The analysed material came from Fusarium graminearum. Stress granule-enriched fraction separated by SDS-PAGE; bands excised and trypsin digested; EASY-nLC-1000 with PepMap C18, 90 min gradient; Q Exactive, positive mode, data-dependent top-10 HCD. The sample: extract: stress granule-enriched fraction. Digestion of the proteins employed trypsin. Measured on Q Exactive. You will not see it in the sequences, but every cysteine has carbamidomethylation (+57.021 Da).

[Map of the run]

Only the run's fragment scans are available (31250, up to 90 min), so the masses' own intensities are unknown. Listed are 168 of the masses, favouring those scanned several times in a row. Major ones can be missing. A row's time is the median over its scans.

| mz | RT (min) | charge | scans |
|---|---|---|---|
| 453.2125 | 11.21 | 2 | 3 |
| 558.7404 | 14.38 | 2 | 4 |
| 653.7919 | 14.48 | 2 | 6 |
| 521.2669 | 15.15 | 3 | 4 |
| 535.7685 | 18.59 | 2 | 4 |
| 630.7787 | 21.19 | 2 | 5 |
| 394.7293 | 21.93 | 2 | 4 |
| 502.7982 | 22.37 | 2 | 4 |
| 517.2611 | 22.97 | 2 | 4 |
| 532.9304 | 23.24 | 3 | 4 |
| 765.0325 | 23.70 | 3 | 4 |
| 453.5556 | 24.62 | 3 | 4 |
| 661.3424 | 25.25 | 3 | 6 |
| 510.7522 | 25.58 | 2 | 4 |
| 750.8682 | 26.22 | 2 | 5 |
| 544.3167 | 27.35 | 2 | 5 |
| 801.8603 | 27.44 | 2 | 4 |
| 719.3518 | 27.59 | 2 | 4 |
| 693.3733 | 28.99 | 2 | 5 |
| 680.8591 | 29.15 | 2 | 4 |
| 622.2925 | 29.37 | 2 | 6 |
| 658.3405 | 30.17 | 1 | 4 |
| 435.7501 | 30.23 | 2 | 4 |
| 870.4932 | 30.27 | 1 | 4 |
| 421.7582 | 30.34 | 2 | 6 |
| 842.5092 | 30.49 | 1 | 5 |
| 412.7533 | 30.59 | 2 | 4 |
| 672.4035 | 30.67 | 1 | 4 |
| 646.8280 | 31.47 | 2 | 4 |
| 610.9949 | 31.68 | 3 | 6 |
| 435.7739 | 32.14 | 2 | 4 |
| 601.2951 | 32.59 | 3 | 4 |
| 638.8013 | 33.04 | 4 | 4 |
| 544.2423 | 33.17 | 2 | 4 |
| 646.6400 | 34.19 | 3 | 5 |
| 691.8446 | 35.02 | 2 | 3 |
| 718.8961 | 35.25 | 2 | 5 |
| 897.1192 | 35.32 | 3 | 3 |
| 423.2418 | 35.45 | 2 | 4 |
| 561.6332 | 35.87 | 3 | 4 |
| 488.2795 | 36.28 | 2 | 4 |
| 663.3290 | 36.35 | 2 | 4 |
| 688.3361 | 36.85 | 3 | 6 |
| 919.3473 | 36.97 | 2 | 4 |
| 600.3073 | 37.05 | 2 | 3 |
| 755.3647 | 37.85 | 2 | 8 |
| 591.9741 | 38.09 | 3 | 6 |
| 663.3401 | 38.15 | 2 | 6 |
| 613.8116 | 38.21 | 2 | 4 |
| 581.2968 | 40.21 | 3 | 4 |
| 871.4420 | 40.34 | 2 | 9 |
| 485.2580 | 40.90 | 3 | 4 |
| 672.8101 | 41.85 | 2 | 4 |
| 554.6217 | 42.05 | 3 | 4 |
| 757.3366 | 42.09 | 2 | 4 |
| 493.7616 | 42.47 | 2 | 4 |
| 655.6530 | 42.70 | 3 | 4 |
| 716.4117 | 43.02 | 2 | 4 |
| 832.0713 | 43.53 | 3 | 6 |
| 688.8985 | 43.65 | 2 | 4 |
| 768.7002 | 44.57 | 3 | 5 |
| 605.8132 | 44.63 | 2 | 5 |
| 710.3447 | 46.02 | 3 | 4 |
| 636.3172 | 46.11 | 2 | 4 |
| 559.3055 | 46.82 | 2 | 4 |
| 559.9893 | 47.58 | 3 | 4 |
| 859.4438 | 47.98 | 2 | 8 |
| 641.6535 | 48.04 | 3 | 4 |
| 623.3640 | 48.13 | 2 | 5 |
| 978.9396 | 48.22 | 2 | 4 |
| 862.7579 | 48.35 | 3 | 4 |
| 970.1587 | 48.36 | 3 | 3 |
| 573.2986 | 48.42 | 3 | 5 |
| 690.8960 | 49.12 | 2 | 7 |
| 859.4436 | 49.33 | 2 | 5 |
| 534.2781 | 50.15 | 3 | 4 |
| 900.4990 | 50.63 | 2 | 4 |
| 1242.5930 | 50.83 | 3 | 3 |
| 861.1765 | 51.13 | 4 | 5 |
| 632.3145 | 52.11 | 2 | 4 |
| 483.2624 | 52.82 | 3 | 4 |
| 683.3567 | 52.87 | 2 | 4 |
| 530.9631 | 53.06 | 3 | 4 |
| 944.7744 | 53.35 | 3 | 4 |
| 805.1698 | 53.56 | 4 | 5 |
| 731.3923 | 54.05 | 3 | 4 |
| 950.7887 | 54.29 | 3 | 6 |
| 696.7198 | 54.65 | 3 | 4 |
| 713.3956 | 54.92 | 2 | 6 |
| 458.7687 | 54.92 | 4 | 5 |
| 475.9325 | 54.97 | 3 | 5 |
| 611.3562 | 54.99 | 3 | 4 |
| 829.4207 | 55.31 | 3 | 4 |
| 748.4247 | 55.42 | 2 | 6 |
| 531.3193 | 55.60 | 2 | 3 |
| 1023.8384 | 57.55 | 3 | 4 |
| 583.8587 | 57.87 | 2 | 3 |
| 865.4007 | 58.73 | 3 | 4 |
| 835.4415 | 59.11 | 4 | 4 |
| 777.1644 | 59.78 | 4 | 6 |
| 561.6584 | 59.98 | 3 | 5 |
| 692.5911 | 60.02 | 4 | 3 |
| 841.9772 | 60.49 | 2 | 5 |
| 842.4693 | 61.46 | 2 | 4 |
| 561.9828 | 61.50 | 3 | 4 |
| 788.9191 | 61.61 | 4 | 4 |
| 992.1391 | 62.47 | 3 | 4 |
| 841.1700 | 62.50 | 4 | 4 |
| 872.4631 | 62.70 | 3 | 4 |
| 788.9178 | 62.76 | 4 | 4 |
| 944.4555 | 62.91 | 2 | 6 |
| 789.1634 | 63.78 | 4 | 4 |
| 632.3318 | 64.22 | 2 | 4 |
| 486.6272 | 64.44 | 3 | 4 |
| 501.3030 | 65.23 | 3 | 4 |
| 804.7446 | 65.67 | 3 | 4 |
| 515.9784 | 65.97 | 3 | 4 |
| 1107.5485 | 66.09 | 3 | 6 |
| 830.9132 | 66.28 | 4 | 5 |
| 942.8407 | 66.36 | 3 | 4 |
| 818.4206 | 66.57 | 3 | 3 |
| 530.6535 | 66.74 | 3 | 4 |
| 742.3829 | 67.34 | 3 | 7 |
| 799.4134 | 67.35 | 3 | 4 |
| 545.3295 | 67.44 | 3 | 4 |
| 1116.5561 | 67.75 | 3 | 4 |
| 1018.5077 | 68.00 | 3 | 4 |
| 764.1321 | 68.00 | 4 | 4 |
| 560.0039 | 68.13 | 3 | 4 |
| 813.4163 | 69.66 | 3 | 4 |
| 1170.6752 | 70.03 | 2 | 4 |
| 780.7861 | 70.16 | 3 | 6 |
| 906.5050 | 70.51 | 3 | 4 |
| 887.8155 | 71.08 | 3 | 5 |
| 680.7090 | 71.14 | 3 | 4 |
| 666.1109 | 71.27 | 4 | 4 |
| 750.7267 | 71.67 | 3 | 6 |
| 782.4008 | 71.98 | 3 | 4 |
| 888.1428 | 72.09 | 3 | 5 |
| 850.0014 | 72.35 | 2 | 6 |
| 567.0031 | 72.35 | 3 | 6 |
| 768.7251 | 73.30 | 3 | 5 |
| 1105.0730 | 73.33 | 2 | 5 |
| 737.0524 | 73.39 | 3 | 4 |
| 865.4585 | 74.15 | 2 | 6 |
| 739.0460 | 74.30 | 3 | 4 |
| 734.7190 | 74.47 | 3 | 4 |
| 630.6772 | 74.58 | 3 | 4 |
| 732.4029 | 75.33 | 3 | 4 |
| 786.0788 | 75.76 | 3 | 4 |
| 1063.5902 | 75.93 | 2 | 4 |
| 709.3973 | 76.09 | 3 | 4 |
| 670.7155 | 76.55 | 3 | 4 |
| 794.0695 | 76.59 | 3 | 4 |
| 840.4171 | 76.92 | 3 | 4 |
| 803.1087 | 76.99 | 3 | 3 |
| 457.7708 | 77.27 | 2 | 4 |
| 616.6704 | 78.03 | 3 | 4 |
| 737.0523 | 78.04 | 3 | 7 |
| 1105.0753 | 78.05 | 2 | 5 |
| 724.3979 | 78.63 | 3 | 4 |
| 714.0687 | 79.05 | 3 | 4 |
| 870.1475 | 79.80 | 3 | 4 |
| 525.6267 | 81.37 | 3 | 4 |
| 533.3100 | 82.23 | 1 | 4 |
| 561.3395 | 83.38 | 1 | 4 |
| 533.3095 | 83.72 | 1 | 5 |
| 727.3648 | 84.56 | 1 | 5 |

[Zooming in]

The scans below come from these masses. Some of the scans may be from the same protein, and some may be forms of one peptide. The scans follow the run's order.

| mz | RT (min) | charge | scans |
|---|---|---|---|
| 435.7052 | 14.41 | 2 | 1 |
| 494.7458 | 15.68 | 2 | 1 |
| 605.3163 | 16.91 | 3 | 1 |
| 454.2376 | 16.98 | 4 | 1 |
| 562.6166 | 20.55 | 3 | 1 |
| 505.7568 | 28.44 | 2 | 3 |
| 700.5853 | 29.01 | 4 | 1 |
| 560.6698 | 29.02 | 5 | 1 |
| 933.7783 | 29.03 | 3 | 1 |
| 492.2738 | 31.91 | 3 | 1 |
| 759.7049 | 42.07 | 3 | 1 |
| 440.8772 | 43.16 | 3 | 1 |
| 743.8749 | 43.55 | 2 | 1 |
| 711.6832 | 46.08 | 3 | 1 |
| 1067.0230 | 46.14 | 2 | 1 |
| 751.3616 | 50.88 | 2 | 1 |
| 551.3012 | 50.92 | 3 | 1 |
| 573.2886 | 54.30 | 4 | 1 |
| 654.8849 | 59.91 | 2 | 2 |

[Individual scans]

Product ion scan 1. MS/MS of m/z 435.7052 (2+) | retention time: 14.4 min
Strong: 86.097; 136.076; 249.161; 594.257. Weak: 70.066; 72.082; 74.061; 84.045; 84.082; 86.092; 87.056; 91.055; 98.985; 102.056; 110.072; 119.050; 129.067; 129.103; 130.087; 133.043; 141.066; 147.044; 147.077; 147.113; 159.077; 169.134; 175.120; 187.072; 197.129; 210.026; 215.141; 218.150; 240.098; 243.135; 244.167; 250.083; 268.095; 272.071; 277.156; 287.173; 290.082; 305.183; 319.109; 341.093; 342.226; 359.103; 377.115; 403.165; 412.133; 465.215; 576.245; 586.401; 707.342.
Top hit: YLECSAK - firm, 99%
From: GTP-binding protein rhoA (FUG_LOCUS72888, A0A2H3GRH7, Gibberella zeae)
Peak annotations: 136.076 Imm-Y, 249.161 a2, 86.097 Imm-L/I, 594.257 y5, 129.103 y1-H2O, 707.342 y6, 465.215 y4, 84.082 Imm-K-NH3, 305.183 y3, 576.245 y5-H2O, 147.113 y1, 130.087 y1-NH3, 218.150 y2, 159.077 int. SA, 277.156 b2, 84.045 Imm-E-H2O, 102.056 Imm-E, 359.103 int. ECS-H2O, 272.071 int. EC-H2O, 290.082 int. EC, 377.115 int. ECS, 141.066 int. SA-H2O, 319.109 int. CSA, 215.141 int. LE-CO, 243.135 int. LE, 287.173 y3-H2O, 133.043 Imm-C(cam), 403.165 int. LEC

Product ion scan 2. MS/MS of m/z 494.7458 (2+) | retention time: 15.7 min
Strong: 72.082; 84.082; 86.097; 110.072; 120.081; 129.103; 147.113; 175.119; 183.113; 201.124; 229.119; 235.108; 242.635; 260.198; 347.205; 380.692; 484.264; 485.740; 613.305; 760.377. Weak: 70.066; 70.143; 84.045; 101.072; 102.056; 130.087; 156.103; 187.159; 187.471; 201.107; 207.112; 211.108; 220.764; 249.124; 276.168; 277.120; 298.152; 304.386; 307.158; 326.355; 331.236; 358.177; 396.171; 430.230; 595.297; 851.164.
Top hit: EVFEHATR - firm, 99%
From: GTP-binding protein rhoA (FUG_LOCUS72888, A0A2H3GRH7, Gibberella zeae)
Peak annotations: 201.124 a2, 120.081 Imm-F, 760.377 y6, 484.264 y4, 242.635 y4^2, 613.305 y5, 347.205 y3, 110.072 Imm-H, 485.740 precursor-H2O^2, 175.119 y1, 229.119 b2, 380.692 y6^2, 72.082 Imm-V, 276.168 y2, 102.056 a1, 307.158 y5^2, 298.152 y5-H2O^2, 211.108 b2-H2O, 277.120 int. FE, 249.124 int. FE-CO, 595.297 y5-H2O, 84.045 Imm-E-H2O, 358.177 b3-H2O, 430.230 y7^2

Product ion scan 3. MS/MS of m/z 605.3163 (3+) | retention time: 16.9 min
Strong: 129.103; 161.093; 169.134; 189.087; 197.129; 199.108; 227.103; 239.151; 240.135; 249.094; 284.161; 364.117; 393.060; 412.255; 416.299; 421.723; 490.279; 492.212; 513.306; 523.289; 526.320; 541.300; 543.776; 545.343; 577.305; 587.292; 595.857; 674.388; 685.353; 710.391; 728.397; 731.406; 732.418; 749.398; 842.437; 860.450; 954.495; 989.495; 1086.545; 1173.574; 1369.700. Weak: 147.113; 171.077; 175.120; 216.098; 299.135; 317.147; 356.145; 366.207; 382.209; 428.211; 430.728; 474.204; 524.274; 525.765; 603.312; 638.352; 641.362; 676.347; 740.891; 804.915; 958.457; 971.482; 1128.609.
Top hit: TSQKPVSPEEGEEIRK - firm, 99%
From: GTP-binding protein rhoA (FUG_LOCUS72888, A0A2H3GRH7, Gibberella zeae)
Peak annotations: 731.406 y6, 860.450 y7, 685.353 y12^2, 543.776 y9^2, 1086.545 y9, 129.103 y1-H2O, 587.292 y10^2, 989.495 y8, 728.397 b7, 416.299 y3, 227.103 int. PE, 1173.574 y10, 161.093 a2, 545.343 y4, 749.398 y13^2, 284.161 int. PVS, 1369.700 y12, 199.108 int. PE-CO, 842.437 y7-H2O, 169.134 int. PV-CO, 189.087 b2, 710.391 b7-H2O, 674.388 y5, 421.723 y7-H2O^2, 412.255 int. KPVS, 197.129 int. PV, 954.495 b9, 971.482 y8-H2O, 366.207 y6^2, 428.211 b4-NH3, 676.347 y12-H2O^2, 641.362 b6, 216.098 int. SQ, 356.145 int. PEE, 147.113 y1, 804.915 y14-NH3^2, 740.891 y13-NH3^2, 317.147 b3, 299.135 b3-H2O, 171.077 b2-H2O, 430.728 y7^2

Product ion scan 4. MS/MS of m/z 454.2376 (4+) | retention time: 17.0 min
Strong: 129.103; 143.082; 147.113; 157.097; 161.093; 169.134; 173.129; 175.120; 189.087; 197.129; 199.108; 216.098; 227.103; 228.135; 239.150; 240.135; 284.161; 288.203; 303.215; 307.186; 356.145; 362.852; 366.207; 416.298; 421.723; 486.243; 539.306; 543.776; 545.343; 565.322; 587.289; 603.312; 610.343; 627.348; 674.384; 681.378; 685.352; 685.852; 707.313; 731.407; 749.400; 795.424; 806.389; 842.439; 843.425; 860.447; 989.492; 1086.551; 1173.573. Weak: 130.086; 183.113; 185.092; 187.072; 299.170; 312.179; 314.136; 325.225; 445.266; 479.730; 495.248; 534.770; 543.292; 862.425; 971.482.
Same neutral mass as scan 3, at another charge and at about the same time. The peaks in common include scan 3's y7, y8, y9, y9^2, y10, y10^2, y12^2 and y13^2.
Top hit: TSQKPVSPEEGEEIRK - firm, 99%
From: GTP-binding protein rhoA (FUG_LOCUS72888, A0A2H3GRH7, Gibberella zeae)
Peak annotations: 860.447 y7, 731.407 y6, 129.103 y1-H2O, 543.776 y9^2, 989.492 y8, 227.103 int. PE, 161.093 a2, 545.343 y4, 199.108 int. PE-CO, 169.134 int. PV-CO, 1173.573 y10, 416.298 y3, 284.161 int. PVS, 1086.551 y9, 587.289 y10^2, 685.852 y12^2+i, 362.852 y9^3, 685.352 y12^2, 197.129 int. PV, 366.207 y6^2, 189.087 b2, 216.098 int. SQ, 303.215 y2, 421.723 y7-H2O^2, 356.145 int. PEE, 674.384 y5, 486.243 y8-H2O^2, 147.113 y1, 843.425 y7-NH3, 157.097 int. SP-CO, 749.400 y13^2, 842.439 y7-H2O, 130.086 y1-NH3, 312.179 b6-H2O^2, 185.092 int. SP, 187.072 int. EG, 971.482 y8-H2O, 495.248 y8^2, 314.136 int. SPE, 534.770 y9-H2O^2, 325.225 int. KPV

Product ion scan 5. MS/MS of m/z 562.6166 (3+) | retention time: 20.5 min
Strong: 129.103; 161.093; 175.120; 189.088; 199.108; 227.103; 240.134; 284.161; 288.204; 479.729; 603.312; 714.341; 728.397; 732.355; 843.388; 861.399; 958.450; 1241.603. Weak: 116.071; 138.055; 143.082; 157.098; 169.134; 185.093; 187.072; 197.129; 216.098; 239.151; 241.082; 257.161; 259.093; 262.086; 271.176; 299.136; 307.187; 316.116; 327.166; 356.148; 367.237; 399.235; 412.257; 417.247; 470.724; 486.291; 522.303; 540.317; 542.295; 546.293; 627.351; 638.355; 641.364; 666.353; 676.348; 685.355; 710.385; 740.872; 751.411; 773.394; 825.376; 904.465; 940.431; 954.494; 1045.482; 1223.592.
Against scan 4, this peptide measures about 128.09 Da lighter. Shared peaks include that scan's b2. Shifted by that mass: that scan's y2 to 175.120 (y1 here), y3 to 288.204 (y2 here), y4 to 417.247 (y3 here), y5 to 546.293 (y4 here), y6 to 603.312 (y5 here).
Top hit: TSQKPVSPEEGEEIR - firm, 99%
From: GTP-binding protein rhoA (FUG_LOCUS72888, A0A2H3GRH7, Gibberella zeae)
Peak annotations: 732.355 y6, 603.312 y5, 861.399 y7, 958.450 y8, 479.729 y8^2, 1241.603 y11, 288.204 y2, 227.103 int. PE, 728.397 b7, 843.388 y7-H2O, 161.093 a2, 175.120 y1, 199.108 int. PE-CO, 189.088 b2, 714.341 y6-H2O, 284.161 int. PVS, 412.257 int. KPVS, 417.247 y3, 1045.482 y9, 470.724 y8-H2O^2, 710.385 b7-H2O, 169.134 int. PV-CO, 546.293 y4, 356.148 int. PEE, 197.129 int. PV, 641.364 b6, 685.355 y12^2, 1223.592 y11-H2O, 299.136 b3-H2O, 216.098 int. SQ, 157.098 int. SP-CO, 316.116 int. EEG, 271.176 y2-NH3, 257.161 int. QK, 187.072 int. EG, 185.093 int. SP, 954.494 b9, 676.348 y12-H2O^2, 241.082 int. EE-H2O, 740.872 y13-NH3^2, 259.093 int. EE, 542.295 b5, 399.235 y3-H2O

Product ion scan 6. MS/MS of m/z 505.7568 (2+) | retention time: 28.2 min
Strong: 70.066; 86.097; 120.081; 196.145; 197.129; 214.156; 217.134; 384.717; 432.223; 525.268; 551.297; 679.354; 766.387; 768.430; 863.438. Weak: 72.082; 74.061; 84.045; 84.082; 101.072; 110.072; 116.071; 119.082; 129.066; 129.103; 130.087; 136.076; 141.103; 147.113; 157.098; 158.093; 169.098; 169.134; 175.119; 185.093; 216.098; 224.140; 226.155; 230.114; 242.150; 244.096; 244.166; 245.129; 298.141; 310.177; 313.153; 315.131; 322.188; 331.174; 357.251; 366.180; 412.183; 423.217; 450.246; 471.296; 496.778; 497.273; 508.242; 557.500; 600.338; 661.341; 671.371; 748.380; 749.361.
Top hit: FPSQTQFR - firm, 99%
From: 2-methoxy-6-polyprenyl-1,4-benzoquinol methylase, mitochondrial (COQ5, A0A4E9DJC1, Gibberella zeae)
Peak annotations: 70.066 Imm-P, 766.387 y6, 120.081 Imm-F, 432.223 y7^2, 863.438 y7, 551.297 y4, 679.354 y5, 217.134 a2, 175.119 y1, 101.072 Imm-Q, 157.098 int. PS-CO, 245.129 b2, 185.093 int. PS, 748.380 y6-H2O, 84.045 Imm-Q-NH3, 450.246 y3, 423.217 y7-H2O^2, 749.361 y6-NH3, 230.114 int. QT, 216.098 int. SQ, 74.061 Imm-T, 322.188 y2, 158.093 y1-NH3, 331.174 y5-H2O^2, 661.341 y5-H2O, 313.153 int. PSQ
Probable second peptide in the scan: QIPAENLPK, 2+, precursor 505.29. Ions: 147.113 y1, 242.150 b2, 244.166 y2, 357.251 y3, 471.296 y4, 600.338 y5, 671.371 y6, 768.430 y7

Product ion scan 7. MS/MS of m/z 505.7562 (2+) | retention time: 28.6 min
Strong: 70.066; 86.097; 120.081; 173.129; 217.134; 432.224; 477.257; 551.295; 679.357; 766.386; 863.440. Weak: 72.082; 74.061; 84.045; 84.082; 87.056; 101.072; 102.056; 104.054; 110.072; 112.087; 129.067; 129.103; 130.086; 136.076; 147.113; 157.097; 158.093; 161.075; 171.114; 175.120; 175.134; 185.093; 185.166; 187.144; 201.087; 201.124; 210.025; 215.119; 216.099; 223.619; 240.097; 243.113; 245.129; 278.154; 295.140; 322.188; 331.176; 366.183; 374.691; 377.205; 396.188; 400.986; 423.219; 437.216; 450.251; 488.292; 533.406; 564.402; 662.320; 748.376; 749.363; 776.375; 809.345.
Same precursor as scan 6 and at about the same time. Shared peaks include that scan's y1, y2, y3, y4, y5, y6, y7 and y7^2.
Top hit: FPSQTQFR - firm, 99%
From: 2-methoxy-6-polyprenyl-1,4-benzoquinol methylase, mitochondrial (COQ5, A0A4E9DJC1, Gibberella zeae)
Peak annotations: 70.066 Imm-P, 766.386 y6, 120.081 Imm-F, 432.224 y7^2, 551.295 y4, 679.357 y5, 217.134 a2, 863.440 y7, 175.120 y1, 245.129 b2, 101.072 Imm-Q, 185.093 int. PS, 748.376 y6-H2O, 331.176 y5-H2O^2, 157.097 int. PS-CO, 749.363 y6-NH3, 423.219 y7-H2O^2, 450.251 y3, 84.045 Imm-Q-NH3, 216.099 int. SQ, 322.188 y2, 374.691 y6-H2O^2, 112.087 Imm-R-NH3, 158.093 y1-NH3, 74.061 Imm-T

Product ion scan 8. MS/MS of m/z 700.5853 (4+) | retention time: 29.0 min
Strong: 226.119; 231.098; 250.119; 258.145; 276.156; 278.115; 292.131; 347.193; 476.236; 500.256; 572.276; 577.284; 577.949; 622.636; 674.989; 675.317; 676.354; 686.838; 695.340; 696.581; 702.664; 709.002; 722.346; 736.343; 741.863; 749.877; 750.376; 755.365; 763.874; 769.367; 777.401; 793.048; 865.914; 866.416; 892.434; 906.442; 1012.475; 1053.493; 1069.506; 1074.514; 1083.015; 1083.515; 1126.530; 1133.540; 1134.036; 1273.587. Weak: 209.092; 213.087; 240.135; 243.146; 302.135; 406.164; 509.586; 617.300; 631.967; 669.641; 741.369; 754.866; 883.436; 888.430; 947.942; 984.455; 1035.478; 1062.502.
Top hit: KNYQTPTSDRPTHFGYETVTEAEK - firm, 99%
From: 2-methoxy-6-polyprenyl-1,4-benzoquinol methylase, mitochondrial (COQ5, A0A4E9DJC1, Gibberella zeae)
Peak annotations: 763.874 b13^2, 1083.515 y19^2+i, 777.401 y7, 577.284 y5, 1126.530 y10, 906.442 y8, 1083.015 y19^2, 347.193 y3, 676.354 y6, 1134.036 y20^2+i, 695.340 b12^2, 675.317 b17^3+i, 755.365 b13-NH3^2, 250.119 int. NY-CO, 1069.506 y9, 476.236 y4, 292.131 int. YQ, 226.119 b2-NH3, 258.145 y2-H2O, 686.838 b12-NH3^2, 276.156 y2, 674.989 b17^3, 1133.540 y20^2, 866.416 b15^2+i, 1053.493 b18-H2O^2, 278.115 int. NY, 865.914 b15^2, 231.098 int. ET, 722.346 y19^3, 1273.587 y11, 617.300 b5-H2O, 1062.502 b18^2, 509.586 b13^3, 754.866 b13-H2O^2, 213.087 int. ET-H2O, 243.146 b2, 302.135 int. TEA, 1035.478 b9, 888.430 y8-H2O, 631.967 b16^3

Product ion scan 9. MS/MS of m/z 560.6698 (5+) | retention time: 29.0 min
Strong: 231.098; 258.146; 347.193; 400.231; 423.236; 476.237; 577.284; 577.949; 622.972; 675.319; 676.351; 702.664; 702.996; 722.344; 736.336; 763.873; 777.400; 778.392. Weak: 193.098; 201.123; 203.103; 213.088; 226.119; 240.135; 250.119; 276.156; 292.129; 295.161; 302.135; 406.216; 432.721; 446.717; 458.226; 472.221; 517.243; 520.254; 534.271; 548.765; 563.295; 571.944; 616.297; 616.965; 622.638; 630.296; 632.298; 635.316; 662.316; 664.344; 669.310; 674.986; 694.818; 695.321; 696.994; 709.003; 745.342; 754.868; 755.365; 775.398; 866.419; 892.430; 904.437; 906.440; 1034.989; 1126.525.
Same neutral mass as scan 8, in a different charge state and at about the same time. Recurring here: scan 8's y3, y4, y5, y6, y7, y8, y10 and y19^3.
Top hit: KNYQTPTSDRPTHFGYETVTEAEK - firm, 99%
From: 2-methoxy-6-polyprenyl-1,4-benzoquinol methylase, mitochondrial (COQ5, A0A4E9DJC1, Gibberella zeae)
Peak annotations: 577.284 y5, 347.193 y3, 476.237 y4, 675.319 b17^3+i, 231.098 int. ET, 777.400 y7, 676.351 y6, 722.344 y19^3, 258.146 y2-H2O, 763.873 b13^2, 458.226 y4-H2O, 534.271 b4, 517.243 b4-NH3, 755.365 b13-NH3^2, 674.986 b17^3, 276.156 y2, 203.103 int. ET-CO, 302.135 int. TEA, 226.119 b2-NH3, 1126.525 y10, 906.440 y8, 635.316 b5, 754.868 b13-H2O^2, 292.129 int. YQ, 201.123 int. TV, 213.088 int. ET-H2O

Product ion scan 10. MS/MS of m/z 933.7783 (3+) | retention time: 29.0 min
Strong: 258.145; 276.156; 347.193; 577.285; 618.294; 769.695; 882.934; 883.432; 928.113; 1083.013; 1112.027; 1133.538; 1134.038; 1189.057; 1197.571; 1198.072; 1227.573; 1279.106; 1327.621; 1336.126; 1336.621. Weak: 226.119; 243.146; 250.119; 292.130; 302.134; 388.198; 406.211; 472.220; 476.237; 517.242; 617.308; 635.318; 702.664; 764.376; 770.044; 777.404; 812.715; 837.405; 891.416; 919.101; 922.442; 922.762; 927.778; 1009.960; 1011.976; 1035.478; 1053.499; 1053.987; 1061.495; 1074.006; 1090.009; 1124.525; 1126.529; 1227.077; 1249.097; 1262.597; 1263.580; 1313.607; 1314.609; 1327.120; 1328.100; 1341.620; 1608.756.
Same neutral mass as scan 9, in a different charge state and at about the same time. Shared peaks include scan 9's b5, y2, y3, y4, y5, y7 and y10.
Top hit: KNYQTPTSDRPTHFGYETVTEAEK - firm, 98%
From: 2-methoxy-6-polyprenyl-1,4-benzoquinol methylase, mitochondrial (COQ5, A0A4E9DJC1, Gibberella zeae)
Peak annotations: 1083.013 y19^2, 1134.038 y20^2+i, 1336.621 y23^2+i, 928.113 precursor-NH3^3, 1279.106 y22^2, 347.193 y3, 1133.538 y20^2, 577.285 y5, 1198.072 y21^2+i, 1336.126 y23^2, 1327.621 y23-NH3^2, 1189.057 y21-NH3^2, 1112.027 b19^2, 883.432 y15^2+i, 258.145 y2-H2O, 618.294 b5-NH3, 1227.573 b21^2+i, 882.934 y15^2, 1197.571 y21^2, 276.156 y2, 226.119 b2-NH3, 1126.529 y10, 388.198 b3-H2O, 635.318 b5, 243.146 b2, 1074.006 y19-H2O^2, 927.778 precursor-H2O^3, 476.237 y4, 1327.120 b23^2, 1262.597 b22^2, 1035.478 b9, 1608.756 y14, 1227.077 b21^2, 1053.987 b18-NH3^2, 617.308 b5-H2O, 777.404 y7, 1124.525 y20-H2O^2, 1011.976 b17^2, 406.211 b3, 1053.499 b18-H2O^2, 292.130 int. YQ, 517.242 b4-NH3, 837.405 b14^2, 302.134 int. TEA

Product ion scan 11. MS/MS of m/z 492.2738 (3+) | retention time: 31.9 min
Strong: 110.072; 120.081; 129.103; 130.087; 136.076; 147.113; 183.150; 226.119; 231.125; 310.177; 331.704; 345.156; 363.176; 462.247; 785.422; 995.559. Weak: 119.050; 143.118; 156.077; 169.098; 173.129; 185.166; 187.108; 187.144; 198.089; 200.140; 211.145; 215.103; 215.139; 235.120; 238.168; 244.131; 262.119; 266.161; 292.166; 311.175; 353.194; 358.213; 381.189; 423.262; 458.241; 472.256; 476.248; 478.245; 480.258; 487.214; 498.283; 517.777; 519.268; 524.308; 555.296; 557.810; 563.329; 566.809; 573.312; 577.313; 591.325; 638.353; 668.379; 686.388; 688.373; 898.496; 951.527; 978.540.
Top hit: VDKHPIFNTIYK - firm, 99%
From: 2-methoxy-6-polyprenyl-1,4-benzoquinol methylase, mitochondrial (COQ5, A0A4E9DJC1, Gibberella zeae)
Peak annotations: 129.103 y1-H2O, 995.559 y8, 136.076 Imm-Y, 310.177 y2, 110.072 Imm-H, 183.150 int. PI-CO, 147.113 y1, 785.422 y6, 462.247 b4-H2O, 130.087 y1-NH3, 120.081 Imm-F, 381.189 int. DKH, 566.809 y9^2, 262.119 int. FN, 187.108 a2, 215.103 b2, 211.145 int. PI, 638.353 y5, 524.308 y4, 688.373 y11^2, 498.283 y8^2, 292.166 y2-H2O, 235.120 int. HP, 215.139 int. TI, 686.388 int. PIFNTI, 266.161 int. KH, 480.258 b4, 187.144 int. TI-CO, 244.131 int. DK, 472.256 int. PIFN, 423.262 y3, 517.777 b9-H2O^2, 476.248 int. IFNT, 577.313 b5, 557.810 y9-H2O^2, 478.245 int. DKHP, 978.540 y8-NH3, 358.213 int. PIF, 238.168 int. KH-CO

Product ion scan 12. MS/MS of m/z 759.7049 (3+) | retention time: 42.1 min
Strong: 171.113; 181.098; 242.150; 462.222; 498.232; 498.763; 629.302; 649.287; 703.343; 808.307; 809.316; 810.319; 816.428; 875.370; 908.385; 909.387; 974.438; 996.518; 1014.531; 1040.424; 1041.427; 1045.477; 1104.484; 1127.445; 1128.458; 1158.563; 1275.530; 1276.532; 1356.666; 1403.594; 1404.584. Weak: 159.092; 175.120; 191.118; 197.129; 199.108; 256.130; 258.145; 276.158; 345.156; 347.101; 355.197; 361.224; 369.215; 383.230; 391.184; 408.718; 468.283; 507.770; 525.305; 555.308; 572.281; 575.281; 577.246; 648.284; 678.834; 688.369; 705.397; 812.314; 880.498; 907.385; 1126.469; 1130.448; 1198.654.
Top hit: no confident match

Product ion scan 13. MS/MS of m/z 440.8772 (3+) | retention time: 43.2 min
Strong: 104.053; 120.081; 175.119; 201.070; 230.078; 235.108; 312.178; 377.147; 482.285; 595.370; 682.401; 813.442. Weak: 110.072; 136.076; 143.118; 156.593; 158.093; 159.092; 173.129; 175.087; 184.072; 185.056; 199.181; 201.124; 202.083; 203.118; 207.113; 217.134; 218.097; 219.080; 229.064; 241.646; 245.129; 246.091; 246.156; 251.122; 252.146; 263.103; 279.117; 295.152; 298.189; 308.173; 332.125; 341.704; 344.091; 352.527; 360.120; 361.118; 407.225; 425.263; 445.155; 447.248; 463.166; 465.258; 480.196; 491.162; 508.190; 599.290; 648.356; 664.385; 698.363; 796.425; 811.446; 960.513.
Top hit: MNDFMSLGIHR - firm, 99%
From: 2-methoxy-6-polyprenyl-1,4-benzoquinol methylase, mitochondrial (COQ5, A0A4E9DJC1, Gibberella zeae)
Peak annotations: 104.053 Imm-M, 482.285 y4, 682.401 y6, 120.081 Imm-F, 813.442 y7, 175.119 y1, 235.108 int. DF-CO, 595.370 y5, 312.178 y2, 230.078 int. ND, 377.147 int. NDF, 201.070 int. MS-H2O, 361.118 b3, 110.072 Imm-H, 263.103 int. DF, 425.263 y3, 295.152 y2-NH3, 960.513 y8, 229.064 b2-NH3, 251.122 int. FM-CO, 202.083 int. ND-CO, 173.129 int. SL-CO, 246.091 b2, 465.258 y4-NH3, 241.646 y4^2, 219.080 int. MS, 158.093 y1-NH3, 664.385 y6-H2O, 341.704 y6^2, 344.091 b3-NH3, 508.190 b4, 156.593 y2^2, 298.189 y5^2, 480.196 a4, 279.117 int. FM, 407.225 y7^2, 201.124 int. SL, 308.173 int. GIH, 218.097 a2, 491.162 b4-NH3

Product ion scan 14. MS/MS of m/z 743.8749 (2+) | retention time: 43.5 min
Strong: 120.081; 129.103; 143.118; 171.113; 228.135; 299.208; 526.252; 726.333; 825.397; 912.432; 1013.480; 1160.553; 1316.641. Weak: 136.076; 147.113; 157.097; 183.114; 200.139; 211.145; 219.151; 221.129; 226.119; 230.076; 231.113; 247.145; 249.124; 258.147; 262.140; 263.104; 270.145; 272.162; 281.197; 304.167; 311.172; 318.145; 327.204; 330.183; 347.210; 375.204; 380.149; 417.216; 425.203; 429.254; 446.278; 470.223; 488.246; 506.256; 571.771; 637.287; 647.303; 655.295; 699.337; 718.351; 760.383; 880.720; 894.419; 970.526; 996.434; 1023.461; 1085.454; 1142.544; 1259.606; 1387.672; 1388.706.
Top hit: VAGVFTSVAETYDK - firm, 99%
From: 2-methoxy-6-polyprenyl-1,4-benzoquinol methylase, mitochondrial (COQ5, A0A4E9DJC1, Gibberella zeae)
Peak annotations: 228.135 b3, 1160.553 y10, 299.208 a4, 171.113 b2, 1013.480 y9, 120.081 Imm-F, 129.103 y1-H2O, 912.432 y8, 143.118 a2, 726.333 y6, 526.252 y4, 1316.641 y12, 825.397 y7, 425.203 y3, 327.204 b4, 655.295 y5, 1142.544 y10-H2O, 262.140 y2, 147.113 y1, 200.139 a3, 375.204 int. AGVF, 249.124 int. FT, 637.287 y5-H2O, 221.129 int. FT-CO, 1387.672 y13, 571.771 y10-H2O^2, 247.145 int. VF, 157.097 int. GV, 136.076 Imm-Y, 380.149 int. TYD, 304.167 int. GVF, 231.113 int. FT-H2O, 219.151 int. VF-CO, 894.419 y8-H2O, 258.147 int. SVA

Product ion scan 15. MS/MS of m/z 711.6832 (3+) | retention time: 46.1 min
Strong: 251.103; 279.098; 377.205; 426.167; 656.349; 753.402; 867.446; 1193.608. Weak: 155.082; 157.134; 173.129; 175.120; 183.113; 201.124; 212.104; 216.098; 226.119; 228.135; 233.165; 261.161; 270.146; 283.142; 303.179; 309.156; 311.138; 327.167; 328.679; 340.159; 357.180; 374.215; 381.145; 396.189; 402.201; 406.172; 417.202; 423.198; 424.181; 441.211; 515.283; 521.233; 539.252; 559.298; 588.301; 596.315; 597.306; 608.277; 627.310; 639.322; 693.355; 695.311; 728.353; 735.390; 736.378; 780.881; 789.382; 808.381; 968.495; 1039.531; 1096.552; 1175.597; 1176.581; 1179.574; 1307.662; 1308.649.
Top hit: DYFISSLNPGATNPPGQAQR - firm, 99%
From: 2-methoxy-6-polyprenyl-1,4-benzoquinol methylase, mitochondrial (COQ5, A0A4E9DJC1, Gibberella zeae)
Peak annotations: 753.402 y7, 251.103 a2, 279.098 b2, 656.349 y6, 426.167 b3, 377.205 y7^2, 1193.608 y12, 867.446 y8, 597.306 y12^2, 968.495 y9, 309.156 int. NPP, 736.378 y7-NH3, 441.211 int. PGATN, 233.165 int. FI-CO, 539.252 b4, 559.298 y5, 328.679 y6^2, 1096.552 y11, 226.119 int. PGA, 1176.581 y12-NH3, 155.082 int. PG, 588.301 y12-H2O^2, 175.120 y1, 228.135 int. LN, 327.167 int. PGAT, 1039.531 y10, 201.124 int. IS, 402.201 int. SSLN, 374.215 y3, 283.142 int. PGQ, 212.104 int. NP, 261.161 int. FI, 303.179 y2, 311.138 int. YF, 789.382 y16-NH3^2, 1175.597 y12-H2O, 639.322 y6-NH3, 173.129 int. IS-CO, 695.311 b6-H2O, 183.113 int. IS-H2O, 608.277 b5-H2O, 216.098 int. TN

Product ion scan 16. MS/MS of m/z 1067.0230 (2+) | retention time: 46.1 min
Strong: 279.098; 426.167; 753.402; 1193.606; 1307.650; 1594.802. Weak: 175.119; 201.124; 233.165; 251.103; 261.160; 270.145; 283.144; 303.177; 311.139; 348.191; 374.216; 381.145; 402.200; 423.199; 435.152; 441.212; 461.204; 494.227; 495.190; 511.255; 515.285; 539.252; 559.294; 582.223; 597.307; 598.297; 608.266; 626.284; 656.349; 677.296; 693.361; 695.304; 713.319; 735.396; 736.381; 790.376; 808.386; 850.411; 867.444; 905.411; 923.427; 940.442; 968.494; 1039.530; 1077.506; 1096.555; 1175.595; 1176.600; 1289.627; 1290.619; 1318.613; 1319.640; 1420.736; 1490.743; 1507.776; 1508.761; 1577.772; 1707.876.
The same neutral mass as scan 15, in a different charge state and at about the same time. Shared peaks include scan 15's y6, y7, y8, y9, y10, y11, y12 and y12^2.
Top hit: DYFISSLNPGATNPPGQAQR - firm, 99%
From: 2-methoxy-6-polyprenyl-1,4-benzoquinol methylase, mitochondrial (COQ5, A0A4E9DJC1, Gibberella zeae)
Peak annotations: 1193.606 y12, 753.402 y7, 1307.650 y13, 426.167 b3, 279.098 b2, 1594.802 y16, 968.494 y9, 867.444 y8, 539.252 b4, 251.103 a2, 656.349 y6, 1507.776 y15, 1096.555 y11, 736.381 y7-NH3, 1420.736 y14, 1039.530 y10, 695.304 b6-H2O, 597.307 y12^2, 441.212 int. PGATN, 559.294 y5, 1290.619 y13-NH3, 374.216 y3, 808.386 b7-H2O, 626.284 b5, 175.119 y1, 1175.595 y12-H2O, 311.139 int. YF, 261.160 int. FI, 511.255 a4, 940.442 b8, 1289.627 y13-H2O, 713.319 b6, 303.177 y2, 233.165 int. FI-CO, 283.144 int. YF-CO, 1707.876 y17, 348.191 int. FIS, 1577.772 y16-NH3, 201.124 int. IS, 1490.743 y15-NH3, 402.200 int. SSLN, 850.411 y8-NH3

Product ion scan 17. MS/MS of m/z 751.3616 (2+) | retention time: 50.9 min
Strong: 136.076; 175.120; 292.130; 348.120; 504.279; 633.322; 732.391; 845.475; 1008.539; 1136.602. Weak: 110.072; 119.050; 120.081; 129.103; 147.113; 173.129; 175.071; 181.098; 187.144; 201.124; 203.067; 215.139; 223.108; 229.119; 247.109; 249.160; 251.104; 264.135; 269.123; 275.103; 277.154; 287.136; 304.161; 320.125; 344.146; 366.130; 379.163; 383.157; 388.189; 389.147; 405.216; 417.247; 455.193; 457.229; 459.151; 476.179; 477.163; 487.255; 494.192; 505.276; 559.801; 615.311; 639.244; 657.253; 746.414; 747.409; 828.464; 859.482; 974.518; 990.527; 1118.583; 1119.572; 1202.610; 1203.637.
Top hit: DSYQYLVESIER - firm, 99%
From: 2-methoxy-6-polyprenyl-1,4-benzoquinol methylase, mitochondrial (COQ5, A0A4E9DJC1, Gibberella zeae)
Peak annotations: 136.076 Imm-Y, 1008.539 y8, 845.475 y7, 732.391 y6, 633.322 y5, 292.130 int. YQ, 504.279 y4, 348.120 b3-H2O, 1136.602 y9, 175.120 y1, 1119.572 y9-NH3, 201.124 int. SI, 494.192 b4, 366.130 b3, 657.253 b5, 304.161 y2, 229.119 int. VE, 559.801 y9-H2O^2, 203.067 b2, 175.071 a2, 223.108 int. SY-CO, 417.247 y3, 264.135 int. YQ-CO, 287.136 y2-NH3, 615.311 y5-H2O, 277.154 int. YL, 487.255 y4-NH3, 476.179 b4-H2O, 251.104 int. SY, 477.163 b4-NH3, 405.216 int. QYL, 455.193 int. YQY, 990.527 y8-H2O, 249.160 int. YL-CO, 379.163 int. SYQ, 1118.583 y9-H2O, 173.129 int. SI-CO, 639.244 b5-H2O

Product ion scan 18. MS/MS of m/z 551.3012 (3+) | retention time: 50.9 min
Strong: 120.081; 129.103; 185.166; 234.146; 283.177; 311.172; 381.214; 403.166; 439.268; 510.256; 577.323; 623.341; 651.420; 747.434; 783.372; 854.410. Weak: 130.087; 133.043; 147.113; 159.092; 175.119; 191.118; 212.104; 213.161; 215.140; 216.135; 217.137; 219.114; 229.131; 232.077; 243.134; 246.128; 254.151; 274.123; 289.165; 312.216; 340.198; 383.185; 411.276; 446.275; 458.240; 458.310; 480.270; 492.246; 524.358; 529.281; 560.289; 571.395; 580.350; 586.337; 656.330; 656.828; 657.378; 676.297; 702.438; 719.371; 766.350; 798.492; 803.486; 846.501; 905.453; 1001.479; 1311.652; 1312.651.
Top hit: VLKPGGVFACLEFSK - firm, 99%
From: 2-methoxy-6-polyprenyl-1,4-benzoquinol methylase, mitochondrial (COQ5, A0A4E9DJC1, Gibberella zeae)
Peak annotations: 120.081 Imm-F, 129.103 y1-H2O, 783.372 y6, 854.410 y7, 381.214 y3, 651.420 b7, 623.341 y5, 510.256 y4, 311.172 int. PGGV, 185.166 a2, 234.146 y2, 283.177 int. KPG, 403.166 int. CLE, 147.113 y1, 1001.479 y8, 246.128 int. CL-CO, 133.043 Imm-C(cam), 274.123 int. CL, 212.104 int. PGG, 492.246 y4-H2O, 232.077 int. AC, 191.118 int. FA-CO, 213.161 b2, 1312.651 y12+i, 458.240 int. PGGVF, 798.492 b8, 243.134 int. LE, 130.087 y1-NH3, 216.135 y2-H2O, 1311.652 y12, 656.828 y12^2+i, 656.330 y12^2, 383.185 y6-H2O^2, 215.140 int. LE-CO, 340.198 int. KPGG, 529.281 int. PGGVFA, 219.114 int. FA, 766.350 y6-NH3

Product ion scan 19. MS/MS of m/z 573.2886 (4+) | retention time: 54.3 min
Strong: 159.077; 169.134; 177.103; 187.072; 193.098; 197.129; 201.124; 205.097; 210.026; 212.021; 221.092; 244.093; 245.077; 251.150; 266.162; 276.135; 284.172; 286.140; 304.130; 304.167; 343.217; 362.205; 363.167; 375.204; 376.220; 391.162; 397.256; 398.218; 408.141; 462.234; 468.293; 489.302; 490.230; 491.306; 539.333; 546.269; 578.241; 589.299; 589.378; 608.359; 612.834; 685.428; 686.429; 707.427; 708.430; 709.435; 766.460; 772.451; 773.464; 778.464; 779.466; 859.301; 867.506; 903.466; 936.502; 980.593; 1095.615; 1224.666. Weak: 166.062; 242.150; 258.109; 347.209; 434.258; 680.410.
Top hit: DAGFVVAGEGYEDLTGGIAAIHK - firm, 99%
From: 2-methoxy-6-polyprenyl-1,4-benzoquinol methylase, mitochondrial (COQ5, A0A4E9DJC1, Gibberella zeae)
Peak annotations: 766.460 y8, 867.506 y9, 187.072 b2, 284.172 y2, 159.077 a2, 244.093 b3, 539.333 y5, 391.162 b4, 709.435 y7, 193.098 int. GY-CO, 490.230 b5, 468.293 y4, 363.167 a4, 251.150 int. IH, 266.162 y2-H2O, 397.256 y3, 1095.615 y11, 205.097 int. GF, 177.103 int. GF-CO, 1224.666 y12, 462.234 a5, 304.167 int. GFV, 221.092 int. GY, 276.135 int. AGF, 589.299 b6, 408.141 int. YED, 245.077 int. ED, 375.204 int. AGFV, 980.593 y10, 612.834 y12^2, 242.150 int. GIA, 258.109 int. AGE, 434.258 y9^2

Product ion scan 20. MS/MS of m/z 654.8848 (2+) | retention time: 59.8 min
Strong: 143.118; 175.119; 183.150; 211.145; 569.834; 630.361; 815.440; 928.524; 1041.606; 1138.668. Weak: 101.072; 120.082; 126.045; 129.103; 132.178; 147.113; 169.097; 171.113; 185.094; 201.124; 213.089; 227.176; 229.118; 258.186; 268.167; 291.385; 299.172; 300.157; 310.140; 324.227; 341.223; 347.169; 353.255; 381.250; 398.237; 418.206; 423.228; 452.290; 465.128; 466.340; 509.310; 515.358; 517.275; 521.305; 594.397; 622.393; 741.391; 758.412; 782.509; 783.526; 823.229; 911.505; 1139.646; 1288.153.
Top hit: GIPLIGQLVAGDR - firm, 99%
From: 2-methoxy-6-polyprenyl-1,4-benzoquinol methylase, mitochondrial (COQ5, A0A4E9DJC1, Gibberella zeae)
Peak annotations: 815.440 y8, 211.145 int. IP, 928.524 y9, 183.150 int. IP-CO, 569.834 y11^2, 143.118 a2, 630.361 y6, 175.119 y1, 1138.668 y11, 1041.606 y10, 517.275 y5, 324.227 int. IPL, 381.250 b4, 268.167 b3, 418.206 y4, 758.412 y7, 347.169 y3, 171.113 b2, 353.255 a4, 299.172 int. IGQ, 509.310 int. PLIGQ, 101.072 Imm-Q, 741.391 y7-NH3, 911.505 y9-NH3, 622.393 int. PLIGQL, 521.305 y10^2, 227.176 int. LI

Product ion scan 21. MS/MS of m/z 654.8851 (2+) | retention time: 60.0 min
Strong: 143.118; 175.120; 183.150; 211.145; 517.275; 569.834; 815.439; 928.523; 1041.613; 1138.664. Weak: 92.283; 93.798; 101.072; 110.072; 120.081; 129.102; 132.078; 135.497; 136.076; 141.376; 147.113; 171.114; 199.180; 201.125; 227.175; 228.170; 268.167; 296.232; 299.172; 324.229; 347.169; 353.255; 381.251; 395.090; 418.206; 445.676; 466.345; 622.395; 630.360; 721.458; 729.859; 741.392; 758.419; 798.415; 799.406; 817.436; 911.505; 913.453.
Same precursor as scan 20 and at about the same time. The peaks in common include scan 20's y5, y6, y7, y8, y9, y10, y11 and y11^2.
Top hit: GIPLIGQLVAGDR - firm, 99%
From: 2-methoxy-6-polyprenyl-1,4-benzoquinol methylase, mitochondrial (COQ5, A0A4E9DJC1, Gibberella zeae)
Peak annotations: 815.439 y8, 928.523 y9, 211.145 int. IP, 183.150 int. IP-CO, 569.834 y11^2, 1138.664 y11, 143.118 a2, 517.275 y5, 175.120 y1, 1041.613 y10, 418.206 y4, 630.360 y6, 381.251 b4, 268.167 b3, 758.419 y7, 324.229 int. IPL, 347.169 y3, 299.172 int. IGQ, 353.255 a4, 798.415 y8-NH3, 622.395 int. PLIGQL, 741.392 y7-NH3, 199.180 int. LI-CO, 911.505 y9-NH3, 101.072 Imm-Q, 171.114 b2, 227.175 int. LI

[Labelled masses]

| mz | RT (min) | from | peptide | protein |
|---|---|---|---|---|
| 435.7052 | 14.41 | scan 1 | YLECSAK | GTP-binding protein rhoA (A0A2H3GRH7) |
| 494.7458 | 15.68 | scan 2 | EVFEHATR | GTP-binding protein rhoA (A0A2H3GRH7) |
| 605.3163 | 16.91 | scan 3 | TSQKPVSPEEGEEIRK | GTP-binding protein rhoA (A0A2H3GRH7) |
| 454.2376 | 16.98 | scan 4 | TSQKPVSPEEGEEIRK | GTP-binding protein rhoA (A0A2H3GRH7) |
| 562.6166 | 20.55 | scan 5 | TSQKPVSPEEGEEIR | GTP-binding protein rhoA (A0A2H3GRH7) |
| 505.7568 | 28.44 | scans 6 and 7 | FPSQTQFR | COQ5 |
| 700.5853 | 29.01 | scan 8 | KNYQTPTSDRPTHFGYETVTEAEK | COQ5 |
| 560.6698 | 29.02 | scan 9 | KNYQTPTSDRPTHFGYETVTEAEK | COQ5 |
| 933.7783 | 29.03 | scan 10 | KNYQTPTSDRPTHFGYETVTEAEK | COQ5 |
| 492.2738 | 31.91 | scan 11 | VDKHPIFNTIYK | COQ5 |
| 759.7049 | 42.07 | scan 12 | not assigned | - |
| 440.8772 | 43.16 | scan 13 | MNDFMSLGIHR | COQ5 |
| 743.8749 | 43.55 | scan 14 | VAGVFTSVAETYDK | COQ5 |
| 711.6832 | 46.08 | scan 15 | DYFISSLNPGATNPPGQAQR | COQ5 |
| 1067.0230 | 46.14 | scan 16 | DYFISSLNPGATNPPGQAQR | COQ5 |
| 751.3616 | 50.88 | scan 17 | DSYQYLVESIER | COQ5 |
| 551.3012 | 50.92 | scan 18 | VLKPGGVFACLEFSK | COQ5 |
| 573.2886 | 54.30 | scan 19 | DAGFVVAGEGYEDLTGGIAAIHK | COQ5 |
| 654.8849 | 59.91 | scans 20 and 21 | GIPLIGQLVAGDR | COQ5 |

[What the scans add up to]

- Scans 1, 2, 3, 4 and 5: 4 peptides of GTP-binding protein rhoA (FUG_LOCUS72888, A0A2H3GRH7, Gibberella zeae). These scans cover residues 134-149, 156-162 and 169-176 of its 195 residues.
- Scans 6, 7, 8, 9, 10, 11, 13, 14, 15, 16, 17, 18, 19, 20 and 21: 10 peptides of 2-methoxy-6-polyprenyl-1,4-benzoquinol methylase, mitochondrial (COQ5, A0A4E9DJC1, Gibberella zeae). These scans cover residues 107-130, 134-158, 162-181, 283-309, 315-347 and 352-374 of its 379 residues.